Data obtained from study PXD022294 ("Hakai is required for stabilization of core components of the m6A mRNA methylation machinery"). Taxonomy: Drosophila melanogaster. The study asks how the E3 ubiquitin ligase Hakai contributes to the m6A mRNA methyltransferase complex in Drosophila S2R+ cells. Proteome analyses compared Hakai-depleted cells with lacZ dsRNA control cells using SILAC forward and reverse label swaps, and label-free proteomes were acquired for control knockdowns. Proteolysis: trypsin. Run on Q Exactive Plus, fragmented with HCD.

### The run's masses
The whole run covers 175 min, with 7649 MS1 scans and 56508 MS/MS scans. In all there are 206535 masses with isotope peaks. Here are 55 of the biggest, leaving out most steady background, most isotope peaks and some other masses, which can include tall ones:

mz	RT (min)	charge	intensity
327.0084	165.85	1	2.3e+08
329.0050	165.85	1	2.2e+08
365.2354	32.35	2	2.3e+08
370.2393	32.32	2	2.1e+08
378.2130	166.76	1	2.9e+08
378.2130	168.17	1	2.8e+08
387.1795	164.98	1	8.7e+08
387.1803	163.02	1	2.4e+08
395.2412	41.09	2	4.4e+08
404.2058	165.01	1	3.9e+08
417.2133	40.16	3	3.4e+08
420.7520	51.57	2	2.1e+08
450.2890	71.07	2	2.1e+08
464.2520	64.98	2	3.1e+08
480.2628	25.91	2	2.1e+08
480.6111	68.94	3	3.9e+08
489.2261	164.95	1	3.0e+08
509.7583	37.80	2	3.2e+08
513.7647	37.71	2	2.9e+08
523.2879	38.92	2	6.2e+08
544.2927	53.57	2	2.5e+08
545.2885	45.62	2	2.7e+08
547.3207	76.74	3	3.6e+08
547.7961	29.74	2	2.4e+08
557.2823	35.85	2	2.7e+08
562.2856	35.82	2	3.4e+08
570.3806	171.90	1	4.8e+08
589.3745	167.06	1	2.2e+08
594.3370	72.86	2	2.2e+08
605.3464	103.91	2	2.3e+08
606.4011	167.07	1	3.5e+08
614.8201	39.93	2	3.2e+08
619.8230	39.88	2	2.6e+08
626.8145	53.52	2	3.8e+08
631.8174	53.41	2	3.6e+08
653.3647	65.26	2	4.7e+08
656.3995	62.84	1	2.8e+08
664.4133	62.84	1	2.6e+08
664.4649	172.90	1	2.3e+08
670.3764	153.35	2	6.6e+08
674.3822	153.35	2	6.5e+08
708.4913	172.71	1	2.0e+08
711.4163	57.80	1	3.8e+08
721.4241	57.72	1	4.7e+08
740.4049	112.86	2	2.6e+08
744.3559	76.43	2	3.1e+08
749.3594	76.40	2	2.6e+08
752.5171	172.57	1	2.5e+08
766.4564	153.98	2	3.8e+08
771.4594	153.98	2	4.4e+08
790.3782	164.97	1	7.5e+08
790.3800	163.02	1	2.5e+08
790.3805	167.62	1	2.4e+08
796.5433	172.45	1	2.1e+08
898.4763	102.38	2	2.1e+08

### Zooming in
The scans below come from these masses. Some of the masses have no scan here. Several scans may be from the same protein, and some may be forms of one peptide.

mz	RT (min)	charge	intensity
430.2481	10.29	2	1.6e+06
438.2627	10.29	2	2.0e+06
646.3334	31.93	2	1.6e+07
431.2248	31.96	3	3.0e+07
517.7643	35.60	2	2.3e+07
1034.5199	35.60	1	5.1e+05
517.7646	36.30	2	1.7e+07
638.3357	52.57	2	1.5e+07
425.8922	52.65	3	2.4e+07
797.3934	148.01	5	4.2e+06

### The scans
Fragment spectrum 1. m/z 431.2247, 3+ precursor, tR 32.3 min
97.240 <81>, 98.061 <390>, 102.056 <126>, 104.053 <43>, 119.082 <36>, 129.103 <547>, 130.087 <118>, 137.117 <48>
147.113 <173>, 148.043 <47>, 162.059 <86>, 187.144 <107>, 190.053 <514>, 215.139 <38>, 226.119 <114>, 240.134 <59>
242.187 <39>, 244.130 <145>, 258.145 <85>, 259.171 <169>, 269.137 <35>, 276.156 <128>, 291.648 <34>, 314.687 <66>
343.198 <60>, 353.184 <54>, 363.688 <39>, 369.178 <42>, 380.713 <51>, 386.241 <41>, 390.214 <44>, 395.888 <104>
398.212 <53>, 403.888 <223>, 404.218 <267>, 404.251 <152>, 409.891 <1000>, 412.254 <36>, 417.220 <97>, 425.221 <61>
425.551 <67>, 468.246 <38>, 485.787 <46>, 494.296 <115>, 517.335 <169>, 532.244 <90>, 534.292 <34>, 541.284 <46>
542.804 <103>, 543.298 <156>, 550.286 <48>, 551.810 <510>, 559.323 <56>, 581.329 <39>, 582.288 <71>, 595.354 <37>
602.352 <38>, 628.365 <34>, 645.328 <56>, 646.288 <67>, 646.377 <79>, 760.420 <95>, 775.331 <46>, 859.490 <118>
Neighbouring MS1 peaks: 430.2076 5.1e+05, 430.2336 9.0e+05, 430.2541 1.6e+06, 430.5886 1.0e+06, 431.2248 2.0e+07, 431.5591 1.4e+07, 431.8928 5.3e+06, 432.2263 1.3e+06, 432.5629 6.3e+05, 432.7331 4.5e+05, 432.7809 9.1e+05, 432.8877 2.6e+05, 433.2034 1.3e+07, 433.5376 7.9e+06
Fragment assignments: [(147.113, "y1"), (276.156, "y2"), (404.251, "y3"), (517.335, "y4"), (259.171, "y4^2+"), (646.377, "y5"), (760.420, "y6"), (380.713, "y6^2+"), (859.490, "y7"), (494.296, "y8^2+"), (551.810, "y9^2+"), (190.053, "b1"), (532.244, "b4"), (646.288, "b5"), (775.331, "b6"), (129.103, "y1-H2O"), (130.087, "y1-NH3"), (258.145, "y2-H2O"), (386.241, "y3-H2O"), (628.365, "y5-H2O"), (314.687, "y5-H2O^2+"), (485.787, "y8-NH3^2+"), (542.804, "y9-H2O^2+"), (543.298, "y9-NH3^2+"), (369.178, "b3-CH4SO"), (468.246, "b4-CH4SO"), (582.288, "b5-CH4SO"), (162.059, "a1"), (409.891, "prec-CH4SO^3+"), (425.221, "prec-H2O^3+"), (425.551, "prec-NH3^3+"), (242.187, "internal-LK"), (244.130, "internal-DK"), (343.198, "internal-DKV"), (102.056, "immonium E"), (104.053, "immonium M")]
Candidate: [Acetyl]-M[Oxidation]DKVNELKEK
Estimated confidence: near certain, 99%

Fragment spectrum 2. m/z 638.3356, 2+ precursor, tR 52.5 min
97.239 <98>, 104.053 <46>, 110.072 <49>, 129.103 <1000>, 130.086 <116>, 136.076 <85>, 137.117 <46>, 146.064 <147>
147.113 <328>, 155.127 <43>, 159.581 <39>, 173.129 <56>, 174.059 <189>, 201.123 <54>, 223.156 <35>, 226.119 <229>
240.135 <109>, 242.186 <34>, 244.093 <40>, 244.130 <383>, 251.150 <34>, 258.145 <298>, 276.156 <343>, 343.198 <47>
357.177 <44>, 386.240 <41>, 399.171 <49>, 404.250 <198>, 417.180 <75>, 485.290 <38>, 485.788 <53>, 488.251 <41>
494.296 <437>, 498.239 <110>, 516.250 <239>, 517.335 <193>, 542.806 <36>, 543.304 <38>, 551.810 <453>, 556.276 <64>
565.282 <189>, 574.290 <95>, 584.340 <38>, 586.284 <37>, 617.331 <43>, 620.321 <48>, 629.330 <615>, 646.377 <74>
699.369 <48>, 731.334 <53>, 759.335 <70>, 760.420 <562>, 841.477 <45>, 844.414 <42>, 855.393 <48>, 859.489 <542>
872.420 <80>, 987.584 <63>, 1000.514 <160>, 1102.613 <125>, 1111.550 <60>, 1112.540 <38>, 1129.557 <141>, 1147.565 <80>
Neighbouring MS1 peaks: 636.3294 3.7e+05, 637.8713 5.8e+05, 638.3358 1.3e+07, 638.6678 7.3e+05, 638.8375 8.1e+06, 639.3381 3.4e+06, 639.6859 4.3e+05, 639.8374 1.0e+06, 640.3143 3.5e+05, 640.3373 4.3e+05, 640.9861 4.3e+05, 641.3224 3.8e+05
Relative to scan 1, the neutral mass is about 16.00 Da lighter. Shared peaks include that scan's y2, y3, y4, y5, y6, y7, y8^2+ and y9^2+. Shifted by that mass: that scan's b1 to 174.059, b4 to 516.250, b6 to 759.335.
Fragment assignments: [(147.113, "y1"), (276.156, "y2"), (404.250, "y3"), (517.335, "y4"), (646.377, "y5"), (760.420, "y6"), (859.489, "y7"), (987.584, "y8"), (494.296, "y8^2+"), (1102.613, "y9"), (551.810, "y9^2+"), (174.059, "b1"), (417.180, "b3"), (516.250, "b4"), (759.335, "b6"), (872.420, "b7"), (1000.514, "b8"), (1129.557, "b9"), (565.282, "b9^2+"), (129.103, "y1-H2O"), (130.086, "y1-NH3"), (258.145, "y2-H2O"), (386.240, "y3-H2O"), (841.477, "y7-H2O"), (485.290, "y8-H2O^2+"), (485.788, "y8-NH3^2+"), (542.806, "y9-H2O^2+"), (399.171, "b3-H2O"), (498.239, "b4-H2O"), (855.393, "b7-NH3"), (1111.550, "b9-H2O"), (1112.540, "b9-NH3"), (556.276, "b9-H2O^2+"), (146.064, "a1"), (488.251, "a4"), (629.330, "prec-H2O^2+"), (242.186, "internal-LK"), (244.093, "internal-NE"), (244.130, "internal-DK"), (343.198, "internal-DKV"), (357.177, "internal-NEL"), (104.053, "immonium M"), (543.304, "y9-H2O^2+ isotope")]
Candidate: [Acetyl]-MDKVNELKEK
Estimated confidence: near certain, 99%

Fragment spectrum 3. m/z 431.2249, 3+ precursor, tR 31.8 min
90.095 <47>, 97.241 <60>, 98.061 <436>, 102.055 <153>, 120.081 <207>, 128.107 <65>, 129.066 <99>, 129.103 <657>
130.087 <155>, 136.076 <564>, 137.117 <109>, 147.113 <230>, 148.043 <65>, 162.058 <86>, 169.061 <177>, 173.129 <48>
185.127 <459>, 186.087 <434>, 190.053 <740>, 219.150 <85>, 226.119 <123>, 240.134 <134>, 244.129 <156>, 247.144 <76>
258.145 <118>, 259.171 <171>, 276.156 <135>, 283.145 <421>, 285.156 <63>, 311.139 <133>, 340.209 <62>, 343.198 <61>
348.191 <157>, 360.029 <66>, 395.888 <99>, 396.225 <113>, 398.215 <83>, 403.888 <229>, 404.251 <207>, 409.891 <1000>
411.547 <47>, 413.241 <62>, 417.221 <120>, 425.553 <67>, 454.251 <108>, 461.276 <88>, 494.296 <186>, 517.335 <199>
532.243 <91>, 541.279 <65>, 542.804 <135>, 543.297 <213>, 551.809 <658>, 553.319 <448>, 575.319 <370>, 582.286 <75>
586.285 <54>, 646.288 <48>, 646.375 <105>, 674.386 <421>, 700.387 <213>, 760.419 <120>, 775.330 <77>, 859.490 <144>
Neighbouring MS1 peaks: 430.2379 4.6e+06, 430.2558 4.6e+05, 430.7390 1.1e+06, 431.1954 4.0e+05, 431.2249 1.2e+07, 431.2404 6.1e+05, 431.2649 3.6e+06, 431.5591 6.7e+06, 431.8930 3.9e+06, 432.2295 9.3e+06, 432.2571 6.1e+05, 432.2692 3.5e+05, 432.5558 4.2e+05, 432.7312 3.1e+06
The same precursor as scan 1 and at about the same time. Shared peaks include that scan's y3, y4, y4^2+, y5, y6, y7, y8^2+ and y9^2+.
Fragment assignments: [(147.113, "y1"), (276.156, "y2"), (404.251, "y3"), (517.335, "y4"), (259.171, "y4^2+"), (646.375, "y5"), (760.419, "y6"), (859.490, "y7"), (494.296, "y8^2+"), (551.809, "y9^2+"), (190.053, "b1"), (532.243, "b4"), (646.288, "b5"), (775.330, "b6"), (129.103, "y1-H2O"), (130.087, "y1-NH3"), (258.145, "y2-H2O"), (542.804, "y9-H2O^2+"), (543.297, "y9-NH3^2+"), (582.286, "b5-CH4SO"), (162.058, "a1"), (409.891, "prec-CH4SO^3+"), (425.553, "prec-NH3^3+"), (343.198, "internal-DKV"), (102.055, "immonium E")]
Candidate: [Acetyl]-M[Oxidation]DKVNELKEK
Estimated confidence: near certain, 99%

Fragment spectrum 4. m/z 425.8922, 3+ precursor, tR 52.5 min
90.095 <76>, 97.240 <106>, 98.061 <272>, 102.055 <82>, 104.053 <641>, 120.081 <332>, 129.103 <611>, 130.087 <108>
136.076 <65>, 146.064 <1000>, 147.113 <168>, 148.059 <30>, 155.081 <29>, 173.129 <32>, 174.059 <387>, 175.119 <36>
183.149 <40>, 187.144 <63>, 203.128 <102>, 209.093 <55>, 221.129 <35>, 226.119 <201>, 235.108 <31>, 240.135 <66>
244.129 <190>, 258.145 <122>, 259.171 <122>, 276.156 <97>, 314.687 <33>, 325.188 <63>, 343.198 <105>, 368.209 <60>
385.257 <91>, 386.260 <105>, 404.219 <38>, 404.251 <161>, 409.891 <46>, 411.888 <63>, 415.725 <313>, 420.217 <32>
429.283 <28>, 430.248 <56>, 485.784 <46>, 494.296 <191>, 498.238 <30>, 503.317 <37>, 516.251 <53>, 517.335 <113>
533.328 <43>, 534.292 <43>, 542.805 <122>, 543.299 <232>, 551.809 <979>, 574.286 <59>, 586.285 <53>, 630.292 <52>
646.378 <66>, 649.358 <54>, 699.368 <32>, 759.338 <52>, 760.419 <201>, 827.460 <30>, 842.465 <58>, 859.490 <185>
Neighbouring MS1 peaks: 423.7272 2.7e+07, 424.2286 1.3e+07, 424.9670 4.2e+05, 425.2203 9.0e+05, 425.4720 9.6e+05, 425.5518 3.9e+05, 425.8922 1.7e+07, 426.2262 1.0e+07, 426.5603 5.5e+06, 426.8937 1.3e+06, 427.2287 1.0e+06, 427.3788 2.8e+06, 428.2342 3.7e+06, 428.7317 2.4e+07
Same neutral mass as scan 2, in a different charge state and at about the same time. Shared peaks include scan 2's y2, y3, y4, y5, y6, y7, y8^2+ and y9^2+.
Fragment assignments: [(147.113, "y1"), (276.156, "y2"), (404.251, "y3"), (517.335, "y4"), (259.171, "y4^2+"), (646.378, "y5"), (760.419, "y6"), (859.490, "y7"), (430.248, "y7^2+"), (494.296, "y8^2+"), (551.809, "y9^2+"), (368.209, "y9^3+"), (174.059, "b1"), (209.093, "b3^2+"), (516.251, "b4"), (630.292, "b5"), (759.338, "b6"), (129.103, "y1-H2O"), (130.087, "y1-NH3"), (258.145, "y2-H2O"), (314.687, "y5-H2O^2+"), (842.465, "y7-NH3"), (485.784, "y8-NH3^2+"), (542.805, "y9-H2O^2+"), (543.299, "y9-NH3^2+"), (498.238, "b4-H2O"), (146.064, "a1"), (420.217, "prec-NH3^3+"), (244.129, "internal-DK"), (343.198, "internal-DKV"), (102.055, "immonium E"), (104.053, "immonium M")]
Candidate: [Acetyl]-MDKVNELKEK
Estimated confidence: near certain, 99%

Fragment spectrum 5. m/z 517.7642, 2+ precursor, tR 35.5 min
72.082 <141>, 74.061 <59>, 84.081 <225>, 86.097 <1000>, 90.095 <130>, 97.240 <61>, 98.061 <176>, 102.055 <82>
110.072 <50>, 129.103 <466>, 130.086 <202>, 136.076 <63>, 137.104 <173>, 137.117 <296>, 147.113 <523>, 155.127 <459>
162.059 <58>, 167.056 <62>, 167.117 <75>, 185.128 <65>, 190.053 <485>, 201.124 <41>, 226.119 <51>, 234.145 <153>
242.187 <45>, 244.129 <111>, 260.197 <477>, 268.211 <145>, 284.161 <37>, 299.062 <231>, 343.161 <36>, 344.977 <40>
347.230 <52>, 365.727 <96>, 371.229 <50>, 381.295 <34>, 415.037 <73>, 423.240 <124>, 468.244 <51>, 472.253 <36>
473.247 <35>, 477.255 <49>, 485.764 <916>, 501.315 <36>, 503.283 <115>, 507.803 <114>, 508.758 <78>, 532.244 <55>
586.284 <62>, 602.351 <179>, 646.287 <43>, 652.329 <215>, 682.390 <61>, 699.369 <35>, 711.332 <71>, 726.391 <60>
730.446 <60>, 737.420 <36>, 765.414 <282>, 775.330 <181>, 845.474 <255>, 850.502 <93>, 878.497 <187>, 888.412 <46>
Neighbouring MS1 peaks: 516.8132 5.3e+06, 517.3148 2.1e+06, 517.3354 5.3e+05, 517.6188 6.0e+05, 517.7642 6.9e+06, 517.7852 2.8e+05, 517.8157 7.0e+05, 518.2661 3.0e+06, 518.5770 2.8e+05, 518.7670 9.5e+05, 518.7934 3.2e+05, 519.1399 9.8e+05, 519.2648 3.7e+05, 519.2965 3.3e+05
Relative to scan 1, this peptide measures about 257.14 Da lighter. The peaks in common include scan 1's b1, b4, b5, b6 and y1. Moved by the same mass, divided by the ion's charge: that scan's y4 to 260.197 (y2 here), y6 to 503.283 (y4 here), y7 to 602.351 (y5 here), y8^2+ to 365.727 (y6^2+ here), y9^2+ to 423.240 (y7^2+ here).
Fragment assignments: [(147.113, "y1"), (260.197, "y2"), (503.283, "y4"), (602.351, "y5"), (730.446, "y6"), (365.727, "y6^2+"), (845.474, "y7"), (423.240, "y7^2+"), (190.053, "b1"), (532.244, "b4"), (646.287, "b5"), (775.330, "b6"), (888.412, "b7"), (129.103, "y1-H2O"), (130.086, "y1-NH3"), (242.187, "y2-H2O"), (371.229, "y3-H2O"), (468.244, "b4-CH4SO"), (711.332, "b6-CH4SO"), (162.059, "a1"), (485.764, "prec-CH4SO^2+"), (508.758, "prec-H2O^2+"), (244.129, "internal-DK"), (343.161, "internal-VNE"), (72.082, "immonium V"), (84.081, "immonium K-NH3"), (86.097, "immonium L/I"), (102.055, "immonium E")]
Candidate: [Acetyl]-M[Oxidation]DKVNELK
Estimated confidence: near certain, 99%

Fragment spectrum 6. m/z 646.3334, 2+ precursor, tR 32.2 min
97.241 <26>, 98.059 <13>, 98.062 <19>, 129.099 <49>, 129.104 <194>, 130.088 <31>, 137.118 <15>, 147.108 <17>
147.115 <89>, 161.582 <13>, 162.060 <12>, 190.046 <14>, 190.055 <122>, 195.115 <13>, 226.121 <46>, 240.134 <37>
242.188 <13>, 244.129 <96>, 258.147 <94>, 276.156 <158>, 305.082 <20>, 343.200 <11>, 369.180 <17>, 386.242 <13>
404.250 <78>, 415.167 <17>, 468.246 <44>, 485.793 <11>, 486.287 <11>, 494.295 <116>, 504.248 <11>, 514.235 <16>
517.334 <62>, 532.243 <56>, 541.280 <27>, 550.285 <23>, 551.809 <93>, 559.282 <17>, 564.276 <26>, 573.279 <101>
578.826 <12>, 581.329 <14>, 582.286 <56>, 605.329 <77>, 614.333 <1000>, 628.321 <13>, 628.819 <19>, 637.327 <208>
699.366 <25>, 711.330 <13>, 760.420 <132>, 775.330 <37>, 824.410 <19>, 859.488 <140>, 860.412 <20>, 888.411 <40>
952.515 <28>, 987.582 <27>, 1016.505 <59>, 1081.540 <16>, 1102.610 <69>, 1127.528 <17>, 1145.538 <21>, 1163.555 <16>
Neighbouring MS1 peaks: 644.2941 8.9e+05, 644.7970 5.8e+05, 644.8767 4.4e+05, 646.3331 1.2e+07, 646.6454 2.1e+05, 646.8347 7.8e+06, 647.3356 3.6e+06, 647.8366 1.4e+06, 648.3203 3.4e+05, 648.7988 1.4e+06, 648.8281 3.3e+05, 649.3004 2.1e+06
The same neutral mass as scan 1, at another charge and at about the same time. The peaks in common include scan 1's y1, y2, y3, y4, y6, y7, y8^2+ and y9^2+.
Fragment assignments: [(147.115, "y1"), (276.156, "y2"), (404.250, "y3"), (517.334, "y4"), (760.420, "y6"), (859.488, "y7"), (987.582, "y8"), (494.295, "y8^2+"), (1102.610, "y9"), (551.809, "y9^2+"), (190.055, "b1"), (305.082, "b2"), (532.243, "b4"), (775.330, "b6"), (888.411, "b7"), (1016.505, "b8"), (573.279, "b9^2+"), (130.088, "y1-NH3"), (258.147, "y2-H2O"), (386.242, "y3-H2O"), (369.180, "b3-CH4SO"), (415.167, "b3-H2O"), (468.246, "b4-CH4SO"), (514.235, "b4-H2O"), (582.286, "b5-CH4SO"), (711.330, "b6-CH4SO"), (824.410, "b7-CH4SO"), (952.515, "b8-CH4SO"), (564.276, "b9-H2O^2+"), (162.060, "a1"), (504.248, "a4"), (860.412, "a7"), (614.333, "prec-CH4SO^2+"), (637.327, "prec-H2O^2+"), (242.188, "internal-LK"), (244.129, "internal-DK"), (343.200, "internal-DKV")]
Candidate: [Acetyl]-M[Oxidation]DKVNELKEK
Estimated confidence: near certain, 99%

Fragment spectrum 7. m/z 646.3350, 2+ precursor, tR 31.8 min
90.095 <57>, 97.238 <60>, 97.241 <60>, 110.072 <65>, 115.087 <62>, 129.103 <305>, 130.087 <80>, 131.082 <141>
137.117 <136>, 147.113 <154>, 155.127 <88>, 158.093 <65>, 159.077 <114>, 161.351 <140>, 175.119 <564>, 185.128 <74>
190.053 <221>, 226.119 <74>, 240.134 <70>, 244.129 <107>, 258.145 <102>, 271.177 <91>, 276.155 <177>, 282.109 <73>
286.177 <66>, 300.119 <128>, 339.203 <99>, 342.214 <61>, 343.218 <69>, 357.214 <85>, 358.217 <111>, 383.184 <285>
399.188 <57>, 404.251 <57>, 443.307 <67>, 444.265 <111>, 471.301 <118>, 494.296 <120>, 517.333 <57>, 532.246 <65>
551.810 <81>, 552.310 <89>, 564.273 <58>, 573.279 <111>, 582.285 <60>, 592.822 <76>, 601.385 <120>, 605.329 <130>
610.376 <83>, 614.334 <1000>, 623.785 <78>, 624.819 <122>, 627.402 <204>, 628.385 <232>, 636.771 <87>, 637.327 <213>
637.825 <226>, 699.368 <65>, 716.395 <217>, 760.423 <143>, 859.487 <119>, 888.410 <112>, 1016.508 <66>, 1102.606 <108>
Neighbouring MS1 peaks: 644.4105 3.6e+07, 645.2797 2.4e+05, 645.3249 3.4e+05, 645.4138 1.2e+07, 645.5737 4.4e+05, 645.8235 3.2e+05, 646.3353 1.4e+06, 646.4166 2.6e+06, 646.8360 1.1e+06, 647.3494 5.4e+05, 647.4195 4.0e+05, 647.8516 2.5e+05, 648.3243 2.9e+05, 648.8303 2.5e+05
The same neutral mass as scan 3, at another charge and at about the same time. Shared peaks include that scan's y1, y2, y3, y4, y6, y7, y8^2+ and y9^2+.
Fragment assignments: [(147.113, "y1"), (276.155, "y2"), (404.251, "y3"), (517.333, "y4"), (760.423, "y6"), (859.487, "y7"), (494.296, "y8^2+"), (1102.606, "y9"), (551.810, "y9^2+"), (190.053, "b1"), (532.246, "b4"), (888.410, "b7"), (1016.508, "b8"), (573.279, "b9^2+"), (129.103, "y1-H2O"), (130.087, "y1-NH3"), (258.145, "y2-H2O"), (582.285, "b5-CH4SO"), (564.273, "b9-H2O^2+"), (614.334, "prec-CH4SO^2+"), (637.327, "prec-H2O^2+"), (637.825, "prec-NH3^2+"), (342.214, "internal-KVN"), (552.310, "y9^2+ isotope")]
Candidate: [Acetyl]-M[Oxidation]DKVNELKEK
Estimated confidence: near certain, 99%

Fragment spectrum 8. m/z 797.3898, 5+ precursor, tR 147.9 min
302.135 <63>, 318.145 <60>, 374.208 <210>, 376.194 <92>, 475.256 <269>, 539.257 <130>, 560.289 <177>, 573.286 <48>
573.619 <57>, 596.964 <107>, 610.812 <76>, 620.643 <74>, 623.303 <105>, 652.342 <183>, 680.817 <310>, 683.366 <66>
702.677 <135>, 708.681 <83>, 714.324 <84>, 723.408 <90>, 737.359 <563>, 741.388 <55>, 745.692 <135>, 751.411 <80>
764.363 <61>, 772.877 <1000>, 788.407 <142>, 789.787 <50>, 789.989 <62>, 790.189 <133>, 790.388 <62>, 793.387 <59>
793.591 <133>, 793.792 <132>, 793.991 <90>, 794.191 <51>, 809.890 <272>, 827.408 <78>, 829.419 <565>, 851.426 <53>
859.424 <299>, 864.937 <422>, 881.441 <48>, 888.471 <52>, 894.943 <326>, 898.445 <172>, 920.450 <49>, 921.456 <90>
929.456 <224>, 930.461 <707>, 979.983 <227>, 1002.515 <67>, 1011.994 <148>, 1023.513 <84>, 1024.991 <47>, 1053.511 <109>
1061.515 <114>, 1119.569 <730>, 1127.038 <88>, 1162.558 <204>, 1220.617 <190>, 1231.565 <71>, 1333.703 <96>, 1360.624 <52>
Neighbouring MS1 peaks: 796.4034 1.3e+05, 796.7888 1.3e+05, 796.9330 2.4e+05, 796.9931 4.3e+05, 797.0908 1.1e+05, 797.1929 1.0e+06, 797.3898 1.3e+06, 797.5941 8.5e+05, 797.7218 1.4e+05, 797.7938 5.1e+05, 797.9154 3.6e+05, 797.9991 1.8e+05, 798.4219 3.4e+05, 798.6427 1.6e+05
Fragment assignments: [(376.194, "y3"), (539.257, "y4"), (652.342, "y5"), (751.411, "y6"), (888.471, "y7"), (1002.515, "y8"), (623.303, "y10^2+"), (1360.624, "y11"), (680.817, "y11^2+"), (737.359, "y12^2+"), (772.877, "y13^2+"), (829.419, "y14^2+"), (864.937, "y15^2+"), (929.456, "y16^2+"), (979.983, "y17^2+"), (1061.515, "y18^2+"), (741.388, "b7"), (809.890, "b15^2+"), (859.424, "b16^2+"), (573.286, "b16^3+"), (894.943, "b17^2+"), (596.964, "b17^3+"), (930.461, "b18^2+"), (620.643, "b18^3+"), (1011.994, "b19^2+"), (708.681, "b20^3+"), (1127.038, "b21^2+"), (1162.558, "b22^2+"), (764.363, "y13-NH3^2+"), (920.450, "y16-H2O^2+"), (881.441, "b9-H2O"), (921.456, "b18-H2O^2+"), (1053.511, "b20-H2O^2+"), (793.387, "prec-H2O^5+"), (793.591, "prec-NH3^5+"), (302.135, "internal-TEA"), (573.619, "b16^3+ isotope"), (793.792, "prec-NH3^5+ isotope"), (793.991, "prec-NH3^5+ 2nd isotope"), (794.191, "prec-NH3^5+ 3rd isotope")]
Candidate: EKGNQALSAEKFDEAVAAYTEAIALDDQNHVLYSNR selected as M+2
Estimated confidence: very likely, 90%

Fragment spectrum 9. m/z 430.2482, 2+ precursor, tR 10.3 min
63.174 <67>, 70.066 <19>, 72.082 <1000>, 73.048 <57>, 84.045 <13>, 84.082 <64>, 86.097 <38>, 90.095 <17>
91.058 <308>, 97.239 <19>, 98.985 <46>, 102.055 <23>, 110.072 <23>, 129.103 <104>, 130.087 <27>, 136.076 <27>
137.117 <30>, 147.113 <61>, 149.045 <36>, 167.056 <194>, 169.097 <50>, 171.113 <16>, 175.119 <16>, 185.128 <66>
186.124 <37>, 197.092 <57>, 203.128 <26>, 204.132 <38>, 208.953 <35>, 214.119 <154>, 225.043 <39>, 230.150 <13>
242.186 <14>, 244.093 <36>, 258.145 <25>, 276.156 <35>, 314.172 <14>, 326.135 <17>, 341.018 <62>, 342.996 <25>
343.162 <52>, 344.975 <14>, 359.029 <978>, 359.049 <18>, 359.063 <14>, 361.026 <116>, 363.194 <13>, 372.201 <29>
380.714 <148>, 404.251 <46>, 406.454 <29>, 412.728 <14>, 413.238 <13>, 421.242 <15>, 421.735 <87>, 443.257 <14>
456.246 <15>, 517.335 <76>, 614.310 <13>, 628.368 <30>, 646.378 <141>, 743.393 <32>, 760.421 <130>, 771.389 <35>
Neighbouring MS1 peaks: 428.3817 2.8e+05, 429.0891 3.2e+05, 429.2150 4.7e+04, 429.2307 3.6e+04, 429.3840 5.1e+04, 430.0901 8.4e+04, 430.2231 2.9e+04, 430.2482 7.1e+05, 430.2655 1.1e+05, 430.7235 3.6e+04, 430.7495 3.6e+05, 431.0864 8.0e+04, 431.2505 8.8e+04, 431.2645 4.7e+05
Relative to scan 4, this peptide measures about 416.17 Da lighter. Recurring here: scan 4's y1, y2, y3, y4, y5 and y6. Shifted by that mass: scan 4's b5 to 214.119 (b2 here), b6 to 343.162 (b3 here).
Fragment assignments: [(147.113, "y1"), (276.156, "y2"), (404.251, "y3"), (517.335, "y4"), (646.378, "y5"), (760.421, "y6"), (380.714, "y6^2+"), (214.119, "b2"), (343.162, "b3"), (456.246, "b4"), (129.103, "y1-H2O"), (130.087, "y1-NH3"), (258.145, "y2-H2O"), (628.368, "y5-H2O"), (743.393, "y6-NH3"), (372.201, "y6-NH3^2+"), (197.092, "b2-NH3"), (326.135, "b3-NH3"), (186.124, "a2"), (421.242, "prec-H2O^2+"), (421.735, "prec-NH3^2+"), (242.186, "internal-LK"), (244.093, "internal-NE"), (72.082, "immonium V"), (84.045, "immonium E-H2O"), (84.082, "immonium K-NH3"), (86.097, "immonium L/I"), (102.055, "immonium E")]
Candidate: VNELKEK
Estimated confidence: near certain, 99%

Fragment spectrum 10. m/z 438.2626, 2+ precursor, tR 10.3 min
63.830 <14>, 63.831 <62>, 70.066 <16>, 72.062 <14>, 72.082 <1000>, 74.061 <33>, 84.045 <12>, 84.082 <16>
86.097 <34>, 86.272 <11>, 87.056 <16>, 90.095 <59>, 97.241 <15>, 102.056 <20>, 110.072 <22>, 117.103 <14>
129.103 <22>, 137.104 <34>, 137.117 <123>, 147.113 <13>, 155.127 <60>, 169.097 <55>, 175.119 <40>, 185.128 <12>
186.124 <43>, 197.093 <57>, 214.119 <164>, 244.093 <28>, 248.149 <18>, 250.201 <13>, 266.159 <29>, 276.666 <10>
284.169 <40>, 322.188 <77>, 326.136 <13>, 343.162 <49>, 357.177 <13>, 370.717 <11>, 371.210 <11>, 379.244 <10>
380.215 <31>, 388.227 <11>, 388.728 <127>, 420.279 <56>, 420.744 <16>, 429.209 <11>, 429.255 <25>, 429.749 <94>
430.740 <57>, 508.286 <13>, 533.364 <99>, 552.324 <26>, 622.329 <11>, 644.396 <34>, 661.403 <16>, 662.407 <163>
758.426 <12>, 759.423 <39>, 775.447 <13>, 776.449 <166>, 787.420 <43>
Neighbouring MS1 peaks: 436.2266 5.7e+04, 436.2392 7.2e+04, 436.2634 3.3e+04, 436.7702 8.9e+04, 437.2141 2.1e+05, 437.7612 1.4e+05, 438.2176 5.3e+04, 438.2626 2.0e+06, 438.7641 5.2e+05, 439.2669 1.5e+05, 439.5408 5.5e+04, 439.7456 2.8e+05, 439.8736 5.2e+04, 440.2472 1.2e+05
Compared with scan 9, this peptide measures about 16.03 Da heavier. The peaks in common include that scan's b2 and b3. Shifted by that mass, divided by the ion's charge: scan 9's y3 to 420.279, y4 to 533.364, y5 to 662.407, y6 to 776.449, y6^2+ to 388.728.
Fragment assignments: [(155.127, "y1"), (284.169, "y2"), (420.279, "y3"), (533.364, "y4"), (662.407, "y5"), (776.449, "y6"), (388.728, "y6^2+"), (214.119, "b2"), (343.162, "b3"), (137.117, "y1-H2O"), (266.159, "y2-H2O"), (644.396, "y5-H2O"), (759.423, "y6-NH3"), (380.215, "y6-NH3^2+"), (197.093, "b2-NH3"), (326.136, "b3-NH3"), (186.124, "a2"), (429.255, "prec-H2O^2+"), (429.749, "prec-NH3^2+"), (244.093, "internal-NE"), (250.201, "internal-LK[Label:13C(6)15N(2)]"), (357.177, "internal-NEL"), (379.244, "internal-ELK[Label:13C(6)15N(2)]"), (508.286, "internal-ELK[Label:13C(6)15N(2)]E"), (72.082, "immonium V"), (84.045, "immonium E-H2O"), (86.097, "immonium L/I"), (87.056, "immonium N"), (102.056, "immonium E")]
Candidate: VNELK[Label:13C(6)15N(2)]EK[Label:13C(6)15N(2)]
Estimated confidence: near certain, 99%

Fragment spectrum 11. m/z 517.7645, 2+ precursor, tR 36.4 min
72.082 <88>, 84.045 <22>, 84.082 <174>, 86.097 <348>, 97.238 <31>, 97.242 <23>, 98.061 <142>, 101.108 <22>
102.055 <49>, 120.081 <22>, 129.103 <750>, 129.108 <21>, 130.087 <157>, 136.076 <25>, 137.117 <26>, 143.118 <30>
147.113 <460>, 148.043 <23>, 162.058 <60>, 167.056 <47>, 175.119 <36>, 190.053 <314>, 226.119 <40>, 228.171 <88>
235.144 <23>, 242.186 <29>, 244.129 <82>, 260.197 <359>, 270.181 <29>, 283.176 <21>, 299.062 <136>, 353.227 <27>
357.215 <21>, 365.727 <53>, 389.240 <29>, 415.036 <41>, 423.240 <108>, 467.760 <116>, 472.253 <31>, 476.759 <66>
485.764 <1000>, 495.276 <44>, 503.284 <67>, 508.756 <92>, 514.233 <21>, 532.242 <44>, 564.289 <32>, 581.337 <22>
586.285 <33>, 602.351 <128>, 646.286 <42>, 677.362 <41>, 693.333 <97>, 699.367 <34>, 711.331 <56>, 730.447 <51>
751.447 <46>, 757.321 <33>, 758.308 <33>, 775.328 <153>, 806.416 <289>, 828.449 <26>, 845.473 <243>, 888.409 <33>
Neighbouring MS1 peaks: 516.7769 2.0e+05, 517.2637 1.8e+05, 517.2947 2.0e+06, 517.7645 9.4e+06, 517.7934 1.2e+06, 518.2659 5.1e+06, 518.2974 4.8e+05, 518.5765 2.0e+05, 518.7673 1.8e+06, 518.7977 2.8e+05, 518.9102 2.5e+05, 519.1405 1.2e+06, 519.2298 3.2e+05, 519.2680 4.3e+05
Same precursor as scan 5. Shared peaks include that scan's y1, y2, y4, y5, y6, y6^2+, y7 and y7^2+.
Fragment assignments: [(147.113, "y1"), (260.197, "y2"), (389.240, "y3"), (503.284, "y4"), (602.351, "y5"), (730.447, "y6"), (365.727, "y6^2+"), (845.473, "y7"), (423.240, "y7^2+"), (190.053, "b1"), (532.242, "b4"), (646.286, "b5"), (775.328, "b6"), (888.409, "b7"), (129.103, "y1-H2O"), (130.087, "y1-NH3"), (242.186, "y2-H2O"), (357.215, "y6-NH3^2+"), (828.449, "y7-NH3"), (514.233, "b4-H2O"), (711.331, "b6-CH4SO"), (757.321, "b6-H2O"), (758.308, "b6-NH3"), (162.058, "a1"), (485.764, "prec-CH4SO^2+"), (508.756, "prec-H2O^2+"), (228.171, "internal-KV"), (244.129, "internal-DK"), (72.082, "immonium V"), (84.045, "immonium E-H2O"), (84.082, "immonium K-NH3"), (86.097, "immonium L/I"), (101.108, "immonium K"), (102.055, "immonium E")]
Candidate: [Acetyl]-M[Oxidation]DKVNELK
Estimated confidence: near certain, 99%

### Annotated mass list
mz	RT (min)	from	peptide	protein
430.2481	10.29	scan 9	VNELKEK	Stip1
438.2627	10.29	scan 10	VNELK[Label:13C(6)15N(2)]EK[Label:13C(6)15N(2)]	Stip1
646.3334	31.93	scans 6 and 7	[Acetyl]-M[Oxidation]DKVNELKEK	Stip1
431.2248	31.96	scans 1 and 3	[Acetyl]-M[Oxidation]DKVNELKEK	Stip1
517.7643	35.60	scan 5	[Acetyl]-M[Oxidation]DKVNELK	Stip1
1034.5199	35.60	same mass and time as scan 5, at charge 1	[Acetyl]-M[Oxidation]DKVNELK	Stip1
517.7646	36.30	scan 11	[Acetyl]-M[Oxidation]DKVNELK	Stip1
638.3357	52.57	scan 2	[Acetyl]-MDKVNELKEK	Stip1
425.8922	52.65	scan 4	[Acetyl]-MDKVNELKEK	Stip1
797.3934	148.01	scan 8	EKGNQALSAEKFDEAVAAYTEAIALDDQNHVLYSNR selected as M+2	Stip1

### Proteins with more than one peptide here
- Scans 1, 2, 3, 4, 5, 6, 7, 8, 9, 10 and 11: 4 peptides of Stress-induced-phosphoprotein 1 (Stip1, Q9VPN5). These scans cover residues 1-44 of its 490 residues.